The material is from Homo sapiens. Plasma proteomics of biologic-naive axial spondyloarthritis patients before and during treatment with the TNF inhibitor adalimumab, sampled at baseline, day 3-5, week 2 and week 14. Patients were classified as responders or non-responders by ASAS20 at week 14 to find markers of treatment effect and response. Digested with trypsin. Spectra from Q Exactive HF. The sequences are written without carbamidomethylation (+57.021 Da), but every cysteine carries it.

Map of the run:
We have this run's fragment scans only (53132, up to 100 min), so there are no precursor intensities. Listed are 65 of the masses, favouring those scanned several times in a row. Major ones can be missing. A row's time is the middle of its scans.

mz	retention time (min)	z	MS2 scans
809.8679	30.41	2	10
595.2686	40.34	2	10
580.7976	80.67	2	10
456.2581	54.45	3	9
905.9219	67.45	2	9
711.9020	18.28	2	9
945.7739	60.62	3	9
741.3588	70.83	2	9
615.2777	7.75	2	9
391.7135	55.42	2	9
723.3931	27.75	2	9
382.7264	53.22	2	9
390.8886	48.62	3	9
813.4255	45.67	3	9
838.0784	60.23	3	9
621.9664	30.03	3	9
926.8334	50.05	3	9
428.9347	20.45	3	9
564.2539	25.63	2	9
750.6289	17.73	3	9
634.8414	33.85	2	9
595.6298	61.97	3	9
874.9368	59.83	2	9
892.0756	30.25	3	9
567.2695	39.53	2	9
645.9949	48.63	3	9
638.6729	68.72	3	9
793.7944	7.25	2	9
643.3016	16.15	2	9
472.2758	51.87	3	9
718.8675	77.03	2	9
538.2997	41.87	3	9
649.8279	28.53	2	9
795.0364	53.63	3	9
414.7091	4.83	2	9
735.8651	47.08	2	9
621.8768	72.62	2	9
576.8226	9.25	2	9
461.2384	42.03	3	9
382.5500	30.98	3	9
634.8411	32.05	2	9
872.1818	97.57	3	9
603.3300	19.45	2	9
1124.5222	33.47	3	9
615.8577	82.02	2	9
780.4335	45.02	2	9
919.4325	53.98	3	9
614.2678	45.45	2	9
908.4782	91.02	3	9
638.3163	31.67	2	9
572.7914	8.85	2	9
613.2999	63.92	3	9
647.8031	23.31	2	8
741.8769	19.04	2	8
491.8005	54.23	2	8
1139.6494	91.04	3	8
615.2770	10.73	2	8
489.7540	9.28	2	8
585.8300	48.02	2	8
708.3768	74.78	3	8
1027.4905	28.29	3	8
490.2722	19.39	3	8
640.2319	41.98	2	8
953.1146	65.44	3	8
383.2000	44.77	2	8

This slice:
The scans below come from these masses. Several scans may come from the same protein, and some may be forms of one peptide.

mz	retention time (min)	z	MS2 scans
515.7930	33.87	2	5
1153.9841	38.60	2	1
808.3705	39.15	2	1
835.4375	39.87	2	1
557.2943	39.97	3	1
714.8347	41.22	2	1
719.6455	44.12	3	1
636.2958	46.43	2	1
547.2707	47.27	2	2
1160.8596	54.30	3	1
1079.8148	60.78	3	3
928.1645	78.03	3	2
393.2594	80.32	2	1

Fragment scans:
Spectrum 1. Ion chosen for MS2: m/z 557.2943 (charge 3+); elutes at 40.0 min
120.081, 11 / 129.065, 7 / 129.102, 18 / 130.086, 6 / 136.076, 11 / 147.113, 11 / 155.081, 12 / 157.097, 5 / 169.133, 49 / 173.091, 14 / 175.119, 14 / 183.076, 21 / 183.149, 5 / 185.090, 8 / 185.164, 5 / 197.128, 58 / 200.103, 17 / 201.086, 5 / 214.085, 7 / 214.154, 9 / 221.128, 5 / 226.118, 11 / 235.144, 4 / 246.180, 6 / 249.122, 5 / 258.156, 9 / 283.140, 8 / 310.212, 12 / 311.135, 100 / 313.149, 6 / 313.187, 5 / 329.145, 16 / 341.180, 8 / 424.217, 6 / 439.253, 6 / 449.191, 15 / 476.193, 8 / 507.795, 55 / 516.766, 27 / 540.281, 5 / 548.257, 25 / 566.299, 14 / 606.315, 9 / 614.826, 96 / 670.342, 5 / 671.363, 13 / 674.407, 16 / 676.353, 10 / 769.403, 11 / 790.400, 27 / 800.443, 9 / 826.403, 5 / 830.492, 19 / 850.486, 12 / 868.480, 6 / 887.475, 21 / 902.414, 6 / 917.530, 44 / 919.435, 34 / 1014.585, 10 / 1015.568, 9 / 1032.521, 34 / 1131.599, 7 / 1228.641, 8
Plausible peptides:
  EAQLPVIENKVCNR (very strong)
Peak assignments: {"b3-H2O": 311.135, "y10++": 614.826, "int. PV": 197.128, "int. PV-CO": 169.133, "y8": 1032.521, "y7": 919.435, "y6": 790.400, "y8++": 516.766, "y4": 548.257, "b2-H2O": 183.076, "int. AQ": 200.103, "b3": 329.145, "y3": 449.191, "a2": 173.091, "y1": 175.119, "y9++": 566.299, "y11++": 671.363, "int. LPV": 310.212, "y5": 676.353, "y10-NH3++": 606.315, "y10": 1228.641, "y9": 1131.599, "b4-H2O": 424.217, "y7-NH3": 902.414, "int. PVIE": 439.253, "int. AQL": 313.187, "b2": 201.086}

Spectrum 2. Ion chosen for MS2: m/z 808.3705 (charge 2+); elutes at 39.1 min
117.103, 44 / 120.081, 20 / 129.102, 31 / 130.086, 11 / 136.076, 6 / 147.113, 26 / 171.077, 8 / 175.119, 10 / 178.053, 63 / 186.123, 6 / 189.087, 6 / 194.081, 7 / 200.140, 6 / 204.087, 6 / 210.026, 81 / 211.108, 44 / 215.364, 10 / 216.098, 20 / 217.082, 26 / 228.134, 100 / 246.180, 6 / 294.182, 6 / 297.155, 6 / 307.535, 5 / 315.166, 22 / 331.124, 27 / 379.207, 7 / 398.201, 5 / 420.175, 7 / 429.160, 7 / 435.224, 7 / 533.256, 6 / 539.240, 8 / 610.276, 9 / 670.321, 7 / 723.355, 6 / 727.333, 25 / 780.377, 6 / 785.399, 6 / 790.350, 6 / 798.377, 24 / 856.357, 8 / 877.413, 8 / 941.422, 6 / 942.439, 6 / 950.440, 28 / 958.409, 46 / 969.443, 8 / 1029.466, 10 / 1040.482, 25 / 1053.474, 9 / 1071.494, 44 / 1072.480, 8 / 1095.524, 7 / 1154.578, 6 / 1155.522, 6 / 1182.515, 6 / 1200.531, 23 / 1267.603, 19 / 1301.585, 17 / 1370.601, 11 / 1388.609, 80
Plausible peptides:
  VQSTELCAGHLAGGTD (very strong)
Peak assignments: {"b2": 228.134, "y14": 1388.609, "y10": 958.409, "b2-NH3": 211.108, "y11": 1071.494, "y4-H2O": 331.124, "y2-H2O": 217.082, "y8": 727.333, "y9": 798.377, "y12": 1200.531, "b3": 315.166, "int. QS": 216.098, "b12": 1267.603, "y13": 1301.585, "y14-H2O": 1370.601, "y11-H2O": 1053.474, "int. ST-H2O": 171.077, "y7": 670.321, "int. AGHL": 379.207, "y5": 420.175, "y6": 533.256, "y9-H2O": 780.377, "b3-H2O": 297.155, "y12-H2O": 1182.515, "a2": 200.140, "int. ST": 189.087, "b4-H2O": 398.201}

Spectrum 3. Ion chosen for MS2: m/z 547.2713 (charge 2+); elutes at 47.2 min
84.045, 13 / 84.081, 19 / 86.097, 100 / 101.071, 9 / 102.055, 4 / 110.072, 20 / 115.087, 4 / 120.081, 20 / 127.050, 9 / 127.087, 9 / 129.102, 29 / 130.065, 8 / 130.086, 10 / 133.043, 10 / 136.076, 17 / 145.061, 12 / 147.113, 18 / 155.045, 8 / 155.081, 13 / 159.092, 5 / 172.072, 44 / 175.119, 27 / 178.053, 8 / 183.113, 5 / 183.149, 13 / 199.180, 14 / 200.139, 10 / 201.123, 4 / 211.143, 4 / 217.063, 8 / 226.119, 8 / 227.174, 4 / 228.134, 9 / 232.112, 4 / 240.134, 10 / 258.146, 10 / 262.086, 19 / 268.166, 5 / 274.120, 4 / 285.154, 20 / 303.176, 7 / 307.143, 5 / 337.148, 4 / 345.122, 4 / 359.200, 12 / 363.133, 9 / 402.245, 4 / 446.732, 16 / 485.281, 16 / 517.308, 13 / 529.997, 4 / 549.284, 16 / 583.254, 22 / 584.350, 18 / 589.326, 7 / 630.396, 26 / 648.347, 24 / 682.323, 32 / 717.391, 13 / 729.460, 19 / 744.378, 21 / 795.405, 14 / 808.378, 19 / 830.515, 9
Plausible peptides:
  SGGPLVCFEK (very strong)
Peak assignments: {"Imm-L/I": 86.097, "y5": 682.323, "y1-H2O": 129.102, "y4": 583.254, "Imm-F": 120.081, "Imm-K-NH3": 84.081, "y1": 147.113, "y7++": 446.732, "y6": 795.405, "Imm-E-H2O": 84.045, "b2": 145.061, "y2-H2O": 258.146, "Imm-C(cam)": 133.043, "y1-NH3": 130.086, "b2-H2O": 127.050, "int. GPL": 268.166, "Imm-E": 102.055}

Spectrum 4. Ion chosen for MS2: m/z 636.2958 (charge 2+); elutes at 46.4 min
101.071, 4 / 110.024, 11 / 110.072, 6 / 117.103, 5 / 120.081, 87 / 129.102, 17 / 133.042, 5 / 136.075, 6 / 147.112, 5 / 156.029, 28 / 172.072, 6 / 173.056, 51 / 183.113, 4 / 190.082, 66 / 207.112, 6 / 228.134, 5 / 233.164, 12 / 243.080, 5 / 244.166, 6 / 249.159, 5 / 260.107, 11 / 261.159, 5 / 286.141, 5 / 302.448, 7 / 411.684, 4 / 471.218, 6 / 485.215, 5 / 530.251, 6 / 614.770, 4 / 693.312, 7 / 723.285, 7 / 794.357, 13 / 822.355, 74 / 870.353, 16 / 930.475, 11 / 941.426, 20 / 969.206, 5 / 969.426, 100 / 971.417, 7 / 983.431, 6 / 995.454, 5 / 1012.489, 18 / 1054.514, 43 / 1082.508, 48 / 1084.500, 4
Plausible peptides:
  VCNRYEFLNG (very strong)
Peak assignments: {"b7": 969.426, "Imm-F": 120.081, "b6": 822.355, "y2": 190.082, "y2-NH3": 173.056, "b8": 1082.508, "a8": 1054.514, "a7": 941.426, "y8": 1012.489, "a6": 794.357, "int. FL-CO": 233.164, "b2": 260.107, "b5": 693.312, "Imm-Y": 136.075, "b4": 530.251, "y2-H2O": 172.072, "b7++": 485.215, "int. FL": 261.159, "int. LN": 228.134, "Imm-C(cam)": 133.042, "y3-NH3": 286.141, "y8-NH3": 995.454, "b6++": 411.684}

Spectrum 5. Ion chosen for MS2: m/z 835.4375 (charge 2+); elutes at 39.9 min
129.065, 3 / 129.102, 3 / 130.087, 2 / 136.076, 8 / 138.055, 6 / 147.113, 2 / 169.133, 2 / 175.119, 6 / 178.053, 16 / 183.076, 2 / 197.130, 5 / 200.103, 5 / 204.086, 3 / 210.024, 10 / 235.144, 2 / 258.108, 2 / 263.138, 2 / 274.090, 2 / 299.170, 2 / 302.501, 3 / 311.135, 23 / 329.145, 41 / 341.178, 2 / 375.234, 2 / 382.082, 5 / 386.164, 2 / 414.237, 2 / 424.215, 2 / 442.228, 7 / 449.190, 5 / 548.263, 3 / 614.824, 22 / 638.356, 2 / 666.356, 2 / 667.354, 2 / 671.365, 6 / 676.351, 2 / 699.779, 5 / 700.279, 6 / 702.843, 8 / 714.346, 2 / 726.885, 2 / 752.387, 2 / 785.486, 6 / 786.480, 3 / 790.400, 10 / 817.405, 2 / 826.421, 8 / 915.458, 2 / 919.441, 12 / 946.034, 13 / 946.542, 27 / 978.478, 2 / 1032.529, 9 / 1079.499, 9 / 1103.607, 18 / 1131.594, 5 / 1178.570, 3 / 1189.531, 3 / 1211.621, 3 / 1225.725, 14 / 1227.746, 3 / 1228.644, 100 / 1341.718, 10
Same neutral mass as scan 1, in a different charge state and at about the same time. Recurring here: that scan's y5, y6, y7, y8, y9, y10, y10++ and y11++.
Plausible peptides:
  EAQLPVIENKVCNR (very strong)
Peak assignments: {"y10": 1228.644, "b3": 329.145, "b3-H2O": 311.135, "y10++": 614.824, "y7": 919.441, "y11": 1341.718, "y6": 790.400, "y8": 1032.529, "p-H2O++": 826.421, "b4": 442.228, "y1": 175.119, "y11++": 671.365, "y3": 449.190, "int. AQ": 200.103, "y9": 1131.594, "int. PV": 197.130, "y4": 548.263, "y10-NH3": 1211.621, "b2-H2O": 183.076, "y5": 676.351, "b6": 638.356, "y12-NH3++": 726.885, "int. PV-CO": 169.133, "b4-H2O": 424.215, "a4": 414.237}

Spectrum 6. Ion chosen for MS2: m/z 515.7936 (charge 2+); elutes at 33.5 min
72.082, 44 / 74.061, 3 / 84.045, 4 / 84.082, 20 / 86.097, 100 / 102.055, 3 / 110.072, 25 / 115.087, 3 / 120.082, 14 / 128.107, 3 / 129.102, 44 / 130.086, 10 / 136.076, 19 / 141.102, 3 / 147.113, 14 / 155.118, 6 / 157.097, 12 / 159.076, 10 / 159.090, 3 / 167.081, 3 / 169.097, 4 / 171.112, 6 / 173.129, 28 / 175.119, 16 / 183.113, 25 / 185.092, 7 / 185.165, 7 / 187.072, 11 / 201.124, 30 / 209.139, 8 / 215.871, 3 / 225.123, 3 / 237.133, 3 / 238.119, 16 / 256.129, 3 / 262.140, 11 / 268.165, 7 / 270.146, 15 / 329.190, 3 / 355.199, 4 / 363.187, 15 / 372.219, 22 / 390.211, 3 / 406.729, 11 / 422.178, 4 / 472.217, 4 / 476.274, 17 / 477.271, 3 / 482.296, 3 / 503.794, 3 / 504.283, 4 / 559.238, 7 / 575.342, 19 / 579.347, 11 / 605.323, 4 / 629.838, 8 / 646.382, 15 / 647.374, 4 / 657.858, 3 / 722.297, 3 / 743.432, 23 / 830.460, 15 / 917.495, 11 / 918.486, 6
Plausible peptides:
  LSSPAVITDK (very strong)
Peak assignments: {"Imm-L/I": 86.097, "Imm-V": 72.082, "y1-H2O": 129.102, "b2": 201.124, "a2": 173.129, "b2-H2O": 183.113, "y7": 743.432, "y7++": 372.219, "Imm-K-NH3": 84.082, "y5": 575.342, "y4": 476.274, "int. SPA-H2O": 238.119, "b3-H2O": 270.146, "y6": 646.382, "y3": 363.187, "y8": 830.460, "y1": 147.113, "int. SP-CO": 157.097, "y9": 917.495, "y8-H2O++": 406.729, "y2": 262.140, "y1-NH3": 130.086, "int. SP": 185.092, "int. PAV": 268.165, "int. AV": 171.112, "int. SPAV": 355.199, "int. PA": 169.097, "int. SP-H2O": 167.081, "int. PA-CO": 141.102, "int. SPA": 256.129, "int. PAVIT": 482.296, "Imm-T": 74.061}

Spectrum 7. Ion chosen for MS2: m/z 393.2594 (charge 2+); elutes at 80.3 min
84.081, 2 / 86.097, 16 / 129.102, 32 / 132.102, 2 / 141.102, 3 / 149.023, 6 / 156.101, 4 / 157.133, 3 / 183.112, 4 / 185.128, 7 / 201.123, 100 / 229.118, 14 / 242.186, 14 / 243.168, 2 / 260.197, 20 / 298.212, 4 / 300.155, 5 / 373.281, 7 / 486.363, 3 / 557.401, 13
Plausible peptides:
  DIALLKL (weak)
  DIALIKL (weak)
Peak assignments for the leading candidate: {"a2": 201.123, "y2": 260.197, "Imm-L/I": 86.097, "b2": 229.118, "y2-H2O": 242.186, "y5": 557.401, "int. IA": 185.128, "y3": 373.281, "b3": 300.155, "int. IAL": 298.212, "int. IA-CO": 157.133, "y4": 486.363, "y1": 132.102, "Imm-K-NH3": 84.081, "y2-NH3": 243.168}

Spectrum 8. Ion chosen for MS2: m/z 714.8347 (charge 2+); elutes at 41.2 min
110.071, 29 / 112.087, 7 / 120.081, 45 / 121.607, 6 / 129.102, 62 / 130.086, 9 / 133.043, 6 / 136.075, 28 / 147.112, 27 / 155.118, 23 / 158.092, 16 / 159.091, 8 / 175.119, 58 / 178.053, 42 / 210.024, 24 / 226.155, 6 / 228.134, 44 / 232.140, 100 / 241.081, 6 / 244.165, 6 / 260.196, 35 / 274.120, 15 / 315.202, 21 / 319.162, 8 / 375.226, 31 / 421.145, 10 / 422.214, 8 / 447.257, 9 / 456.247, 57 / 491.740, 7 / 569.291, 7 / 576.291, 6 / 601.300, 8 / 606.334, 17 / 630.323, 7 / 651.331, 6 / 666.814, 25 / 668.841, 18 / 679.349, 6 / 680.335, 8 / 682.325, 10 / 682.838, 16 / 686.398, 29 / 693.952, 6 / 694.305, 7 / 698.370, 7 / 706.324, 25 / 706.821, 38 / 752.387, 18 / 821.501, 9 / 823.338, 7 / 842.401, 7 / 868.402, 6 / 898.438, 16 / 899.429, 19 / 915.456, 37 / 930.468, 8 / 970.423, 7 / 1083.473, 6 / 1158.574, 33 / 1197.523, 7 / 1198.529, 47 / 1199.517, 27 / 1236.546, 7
Plausible peptides:
  VCN(deam)RYEFLNGR (strong)
Peak assignments: {"y2": 232.140, "y1": 175.119, "Imm-F": 120.081, "p-NH3++ M+1": 706.821, "Imm-Y": 136.075, "p-NH3++": 706.324, "y5": 606.334, "y1-NH3": 158.092, "y7": 898.438, "b6": 823.338, "Imm-R-NH3": 112.087, "b9": 1197.523, "b10-H2O": 1236.546, "Imm-C(cam)": 133.043}

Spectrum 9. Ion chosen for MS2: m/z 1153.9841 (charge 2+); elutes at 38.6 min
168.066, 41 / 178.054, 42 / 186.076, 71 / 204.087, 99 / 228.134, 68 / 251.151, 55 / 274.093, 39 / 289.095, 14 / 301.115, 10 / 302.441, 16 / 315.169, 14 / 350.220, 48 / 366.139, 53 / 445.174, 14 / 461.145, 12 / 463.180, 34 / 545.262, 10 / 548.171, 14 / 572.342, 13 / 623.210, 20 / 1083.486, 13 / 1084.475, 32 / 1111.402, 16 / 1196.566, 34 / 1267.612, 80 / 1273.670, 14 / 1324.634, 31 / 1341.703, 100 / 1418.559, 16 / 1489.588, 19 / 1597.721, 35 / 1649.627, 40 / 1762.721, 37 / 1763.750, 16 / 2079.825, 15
Relative to scan 2, this peptide measures about 691.23 Da heavier. The peaks in common include that scan's b2, b3 and b12. Shifted by that mass: scan 2's y5 to 1111.402 (y12 here), y8 to 1418.559 (y15 here), y9 to 1489.588 (y16 here), y10 to 1649.627 (y17 here), y11 to 1762.721 (y18 here).
Plausible peptides:
  VQSTELCAGHLAGGTDSCQGDSG (very strong)
Peak assignments: {"b12": 1267.612, "b2": 228.134, "int. HL": 251.151, "y17": 1649.627, "y18": 1762.721, "b16": 1597.721, "y5": 463.180, "b11": 1196.566, "b13": 1324.634, "y6": 623.210, "y16": 1489.588, "y15": 1418.559, "y12": 1111.402, "y21": 2079.825, "b3": 315.169, "y5-H2O": 445.174, "int. CQ": 289.095, "b10": 1083.486, "int. CQGD": 461.145, "b5": 545.262, "int. QGD": 301.115}

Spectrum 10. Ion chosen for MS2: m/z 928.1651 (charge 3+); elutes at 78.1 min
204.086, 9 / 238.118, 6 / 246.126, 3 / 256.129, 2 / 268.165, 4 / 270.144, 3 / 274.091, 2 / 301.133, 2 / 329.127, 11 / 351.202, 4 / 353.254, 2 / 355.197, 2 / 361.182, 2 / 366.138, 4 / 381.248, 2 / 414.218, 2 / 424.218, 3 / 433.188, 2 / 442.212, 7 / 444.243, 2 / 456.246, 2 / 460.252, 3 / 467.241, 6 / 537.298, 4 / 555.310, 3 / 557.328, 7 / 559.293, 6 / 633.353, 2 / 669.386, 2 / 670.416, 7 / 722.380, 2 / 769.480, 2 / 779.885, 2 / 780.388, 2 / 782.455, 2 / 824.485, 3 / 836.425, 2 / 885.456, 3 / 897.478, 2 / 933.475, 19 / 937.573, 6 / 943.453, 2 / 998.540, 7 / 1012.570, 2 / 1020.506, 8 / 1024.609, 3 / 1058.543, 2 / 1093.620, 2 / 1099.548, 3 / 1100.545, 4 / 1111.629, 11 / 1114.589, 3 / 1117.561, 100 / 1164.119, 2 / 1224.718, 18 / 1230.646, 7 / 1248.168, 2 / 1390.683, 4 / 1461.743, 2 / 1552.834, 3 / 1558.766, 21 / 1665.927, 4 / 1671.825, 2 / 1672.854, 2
Plausible peptides:
  LSSPAVITDKVIPACLPSPNYVVADR (very strong)
Peak assignments: {"y10": 1117.561, "y14": 1558.766, "y8": 933.475, "b12": 1224.718, "int. PAC": 329.127, "b11": 1111.629, "y9": 1020.506, "int. IPAC": 442.212, "y11": 1230.646, "int. SPA-H2O": 238.118, "y10++": 559.293, "y8++": 467.241, "b6-H2O": 537.298, "y10-NH3": 1100.545, "b16": 1665.927, "int. PAV": 268.165, "y12": 1390.683, "y4": 460.252, "b6": 555.310, "b3-H2O": 270.144, "b15": 1552.834, "y20++": 1114.589, "y10-H2O": 1099.548, "int. SPA": 256.129, "y7": 836.425, "y14++ M+1": 780.388, "int. SPAV": 355.197, "y14++": 779.885, "b11-H2O": 1093.620, "y15": 1671.825, "int. PAVI": 381.248, "y3": 361.182, "b5": 456.246, "y6": 722.380, "y23++": 1248.168, "int. TDKV": 444.243, "y21++": 1164.119, "b10": 1012.570}

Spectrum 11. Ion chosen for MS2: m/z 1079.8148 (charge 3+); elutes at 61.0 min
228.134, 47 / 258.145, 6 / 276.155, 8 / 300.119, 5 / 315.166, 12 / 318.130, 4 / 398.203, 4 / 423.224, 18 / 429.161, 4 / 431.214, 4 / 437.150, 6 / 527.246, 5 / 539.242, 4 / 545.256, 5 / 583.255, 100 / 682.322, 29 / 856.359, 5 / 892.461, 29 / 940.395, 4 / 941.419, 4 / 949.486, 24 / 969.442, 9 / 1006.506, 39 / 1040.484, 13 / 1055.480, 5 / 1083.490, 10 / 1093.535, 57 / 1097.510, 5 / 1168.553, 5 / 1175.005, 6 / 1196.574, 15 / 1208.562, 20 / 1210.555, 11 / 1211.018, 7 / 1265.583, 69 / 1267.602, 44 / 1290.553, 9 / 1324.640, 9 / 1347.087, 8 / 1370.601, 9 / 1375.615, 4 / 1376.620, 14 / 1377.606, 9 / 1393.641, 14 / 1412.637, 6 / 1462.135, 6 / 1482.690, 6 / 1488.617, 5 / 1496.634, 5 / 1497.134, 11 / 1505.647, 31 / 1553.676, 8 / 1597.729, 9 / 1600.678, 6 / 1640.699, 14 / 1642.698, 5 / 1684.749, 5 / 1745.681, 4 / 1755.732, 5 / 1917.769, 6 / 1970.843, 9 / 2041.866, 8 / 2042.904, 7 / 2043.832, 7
Compared with scan 9, this peptide measures about 930.47 Da heavier. The peaks in common include scan 9's b2, b3, b5, b10, b11, b12, b13 and b16. Moved by the same mass: scan 9's y5 to 1393.641 (y13 here), y6 to 1553.676 (y14 here), y12 to 2041.866 (y20 here).
Plausible peptides:
  VQSTELCAGHLAGGTDSCQGDSGGPLVCFEK (very strong)
Peak assignments: {"y4": 583.255, "y12": 1265.583, "y10": 1093.535, "b2": 228.134, "b12": 1267.602, "y9": 1006.506, "y29++": 1505.647, "y7": 892.461, "y5": 682.322, "y8": 949.486, "y11": 1208.562, "y3": 423.224, "b11": 1196.574, "y13-NH3": 1376.620, "y15": 1640.699, "y13": 1393.641, "b3": 315.166, "y29-NH3++": 1497.134, "b10": 1083.490, "b13": 1324.640, "y19": 1970.843, "y25++": 1290.553, "b16": 1597.729, "y2": 276.155, "y26++": 1347.087, "y14": 1553.676, "y20": 2041.866, "int. CFE": 437.150, "y23++": 1175.005, "b15": 1482.690, "y28++": 1462.135, "y2-H2O": 258.145, "b5-H2O": 527.246, "b5": 545.256, "y29-H2O++": 1496.634, "b17": 1684.749, "y16": 1755.732, "int. STE-H2O": 300.119, "y6++": 398.203, "int. STEL": 431.214, "y13-H2O": 1375.615, "int. STE": 318.130}

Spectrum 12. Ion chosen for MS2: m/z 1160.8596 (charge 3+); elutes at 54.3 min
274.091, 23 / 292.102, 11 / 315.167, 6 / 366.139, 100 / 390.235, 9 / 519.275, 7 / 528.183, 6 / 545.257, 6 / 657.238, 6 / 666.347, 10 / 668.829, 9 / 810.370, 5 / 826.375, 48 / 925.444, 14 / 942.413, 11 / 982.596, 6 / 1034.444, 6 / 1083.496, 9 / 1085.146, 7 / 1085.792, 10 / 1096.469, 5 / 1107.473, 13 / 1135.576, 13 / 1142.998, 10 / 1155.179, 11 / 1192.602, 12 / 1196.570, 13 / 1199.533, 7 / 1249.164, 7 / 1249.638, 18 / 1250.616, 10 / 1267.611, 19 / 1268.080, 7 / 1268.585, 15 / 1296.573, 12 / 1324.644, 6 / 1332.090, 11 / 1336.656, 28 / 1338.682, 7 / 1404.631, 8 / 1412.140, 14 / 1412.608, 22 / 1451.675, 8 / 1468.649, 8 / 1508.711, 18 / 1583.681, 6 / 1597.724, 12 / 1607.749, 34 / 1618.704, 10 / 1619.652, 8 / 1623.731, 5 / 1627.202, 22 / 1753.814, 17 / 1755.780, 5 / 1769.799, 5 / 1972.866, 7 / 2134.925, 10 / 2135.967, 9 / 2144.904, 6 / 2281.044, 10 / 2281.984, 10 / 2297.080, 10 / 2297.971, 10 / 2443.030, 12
Relative to scan 11, this peptide measures about 243.13 Da heavier. The peaks in common include scan 11's b3, b5, b10, b11, b12, b13 and b16. Shifted by that mass: that scan's y3 to 666.347 (y5 here), y4 to 826.375 (y6 here), y5 to 925.444 (y7 here), y7 to 1135.576 (y9 here), y8 to 1192.602 (y10 here).
Plausible peptides:
  VQSTELCAGHLAGGTDSCQGDSGGPLVCFEKDK (very strong)
Peak assignments: {"y6": 826.375, "y12": 1336.656, "y31++": 1627.202, "b12": 1267.611, "y11": 1249.638, "y14": 1508.711, "y24++ M+1": 1268.585, "y7": 925.444, "y21++": 1107.473, "y9": 1135.576, "b11": 1196.570, "y10": 1192.602, "b25": 2443.030, "y25++": 1296.573, "b16": 1597.724, "y17++": 942.413, "y26++": 1332.090, "p-NH3+++": 1155.179, "y5": 666.347, "y31-NH3++": 1618.704, "y22++": 1142.998, "y12++": 668.829, "b10": 1083.496, "y3": 390.235, "y28++": 1468.649, "y13": 1451.675, "y23++": 1199.533, "y4": 519.275, "y24++": 1268.080, "y31+++": 1085.146, "b19": 1972.866, "b5": 545.257, "b21": 2144.904, "b13": 1324.644, "y30++": 1583.681, "b3": 315.167, "y15-NH3++": 810.370}

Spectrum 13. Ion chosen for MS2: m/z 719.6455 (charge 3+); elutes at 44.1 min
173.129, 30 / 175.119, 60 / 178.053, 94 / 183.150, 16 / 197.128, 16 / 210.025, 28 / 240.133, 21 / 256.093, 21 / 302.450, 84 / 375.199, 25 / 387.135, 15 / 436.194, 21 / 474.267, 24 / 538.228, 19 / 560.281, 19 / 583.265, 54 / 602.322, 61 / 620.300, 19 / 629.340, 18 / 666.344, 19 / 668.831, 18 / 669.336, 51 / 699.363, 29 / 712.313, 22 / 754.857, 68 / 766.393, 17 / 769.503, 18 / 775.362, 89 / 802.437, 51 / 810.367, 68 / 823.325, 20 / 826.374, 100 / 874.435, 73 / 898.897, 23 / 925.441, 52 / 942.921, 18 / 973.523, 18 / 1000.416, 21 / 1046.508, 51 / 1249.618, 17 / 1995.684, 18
Relative to scan 12, the neutral mass is about 1323.64 Da lighter. The peaks in common include that scan's y5, y6, y7, y11 and y12++.
Plausible peptides:
  GTDSCQGDSGGPLVCFEKDK (strong)
Peak assignments: {"y6": 826.374, "y15-NH3++": 810.367, "y14++": 754.857, "y7": 925.441, "y16++": 898.897, "b3-H2O": 256.093, "y5": 666.344, "y12++": 668.831, "y11": 1249.618}

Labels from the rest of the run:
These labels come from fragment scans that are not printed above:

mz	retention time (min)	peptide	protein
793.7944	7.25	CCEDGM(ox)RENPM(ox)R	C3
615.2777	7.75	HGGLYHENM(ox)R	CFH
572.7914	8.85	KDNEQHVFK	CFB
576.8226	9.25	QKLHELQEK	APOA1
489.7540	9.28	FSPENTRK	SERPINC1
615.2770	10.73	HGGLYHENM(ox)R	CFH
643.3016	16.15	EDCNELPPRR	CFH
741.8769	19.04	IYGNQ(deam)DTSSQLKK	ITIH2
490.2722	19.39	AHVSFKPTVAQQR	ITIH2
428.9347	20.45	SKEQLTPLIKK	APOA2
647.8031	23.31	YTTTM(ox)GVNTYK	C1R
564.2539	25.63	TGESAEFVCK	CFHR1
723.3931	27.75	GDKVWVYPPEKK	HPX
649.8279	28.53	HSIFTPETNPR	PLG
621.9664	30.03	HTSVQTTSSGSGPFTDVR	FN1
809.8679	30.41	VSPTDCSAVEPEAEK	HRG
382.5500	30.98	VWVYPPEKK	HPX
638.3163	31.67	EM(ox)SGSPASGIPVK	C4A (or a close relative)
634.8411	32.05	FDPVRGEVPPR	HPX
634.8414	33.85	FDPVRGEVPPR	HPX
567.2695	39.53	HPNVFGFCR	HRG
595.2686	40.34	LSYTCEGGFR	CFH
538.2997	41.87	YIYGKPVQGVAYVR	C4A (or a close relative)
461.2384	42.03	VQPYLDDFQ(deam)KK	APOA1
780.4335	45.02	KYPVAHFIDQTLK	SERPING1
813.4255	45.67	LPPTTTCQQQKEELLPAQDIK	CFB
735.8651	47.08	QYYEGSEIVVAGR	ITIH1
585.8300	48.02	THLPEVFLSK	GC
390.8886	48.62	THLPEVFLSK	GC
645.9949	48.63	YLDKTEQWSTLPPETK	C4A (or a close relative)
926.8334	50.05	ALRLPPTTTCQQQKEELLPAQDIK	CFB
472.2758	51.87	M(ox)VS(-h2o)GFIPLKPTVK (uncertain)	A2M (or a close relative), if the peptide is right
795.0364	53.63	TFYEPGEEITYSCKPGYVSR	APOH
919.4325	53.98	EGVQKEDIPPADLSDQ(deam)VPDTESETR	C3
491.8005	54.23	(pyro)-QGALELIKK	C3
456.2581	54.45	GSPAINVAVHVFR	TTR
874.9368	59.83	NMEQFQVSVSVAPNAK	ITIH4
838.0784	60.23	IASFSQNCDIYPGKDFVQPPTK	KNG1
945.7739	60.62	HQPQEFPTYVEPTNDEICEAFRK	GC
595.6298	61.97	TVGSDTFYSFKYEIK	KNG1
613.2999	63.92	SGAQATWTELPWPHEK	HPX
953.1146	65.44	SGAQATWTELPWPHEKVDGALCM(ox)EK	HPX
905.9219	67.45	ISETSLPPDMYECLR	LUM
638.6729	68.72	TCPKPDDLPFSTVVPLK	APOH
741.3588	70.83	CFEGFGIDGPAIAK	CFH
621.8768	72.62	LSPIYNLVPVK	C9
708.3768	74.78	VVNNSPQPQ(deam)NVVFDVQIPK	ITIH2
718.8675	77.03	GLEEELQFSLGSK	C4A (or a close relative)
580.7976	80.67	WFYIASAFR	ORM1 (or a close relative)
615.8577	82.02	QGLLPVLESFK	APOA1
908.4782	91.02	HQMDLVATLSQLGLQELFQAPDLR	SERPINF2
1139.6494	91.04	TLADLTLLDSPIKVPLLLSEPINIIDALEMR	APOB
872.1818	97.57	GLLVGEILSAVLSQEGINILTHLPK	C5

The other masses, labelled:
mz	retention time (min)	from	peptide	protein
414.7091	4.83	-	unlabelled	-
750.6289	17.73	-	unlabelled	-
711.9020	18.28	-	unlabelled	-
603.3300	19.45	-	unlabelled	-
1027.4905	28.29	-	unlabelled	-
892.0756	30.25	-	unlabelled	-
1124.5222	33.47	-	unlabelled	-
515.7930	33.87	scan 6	LSSPAVITDK	PLG
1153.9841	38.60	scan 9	VQSTELCAGHLAGGTDSCQGDSG	PLG
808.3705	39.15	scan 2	VQSTELCAGHLAGGTD	PLG
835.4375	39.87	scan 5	EAQLPVIENKVCNR	PLG
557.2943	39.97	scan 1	EAQLPVIENKVCNR	PLG
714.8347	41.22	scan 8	VCN(deam)RYEFLNGR	PLG
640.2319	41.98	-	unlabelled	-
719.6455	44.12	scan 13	GTDSCQGDSGGPLVCFEKDK	PLG (or a close relative)
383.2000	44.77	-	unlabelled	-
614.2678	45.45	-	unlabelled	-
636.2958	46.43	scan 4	VCNRYEFLNG	PLG
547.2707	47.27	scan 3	SGGPLVCFEK	PLG (or a close relative)
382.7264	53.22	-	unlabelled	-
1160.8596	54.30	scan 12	VQSTELCAGHLAGGTDSCQGDSGGPLVCFEKDK	PLG
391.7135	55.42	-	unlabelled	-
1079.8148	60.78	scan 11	VQSTELCAGHLAGGTDSCQGDSGGPLVCFEK	PLG
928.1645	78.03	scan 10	LSSPAVITDKVIPACLPSPNYVVADR	PLG
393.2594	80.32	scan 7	DIALLKL (I or L uncertain)	PLG (or a close relative)

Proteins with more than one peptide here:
- Scans 1, 2, 3, 4, 5, 6, 7, 8, 9, 10, 11, 12 and 13: 12 peptides of Plasminogen (PLG, P00747). These scans cover residues 665-696 and 718-771 of its 810 residues. 3 of the peptides could also come from a close relative.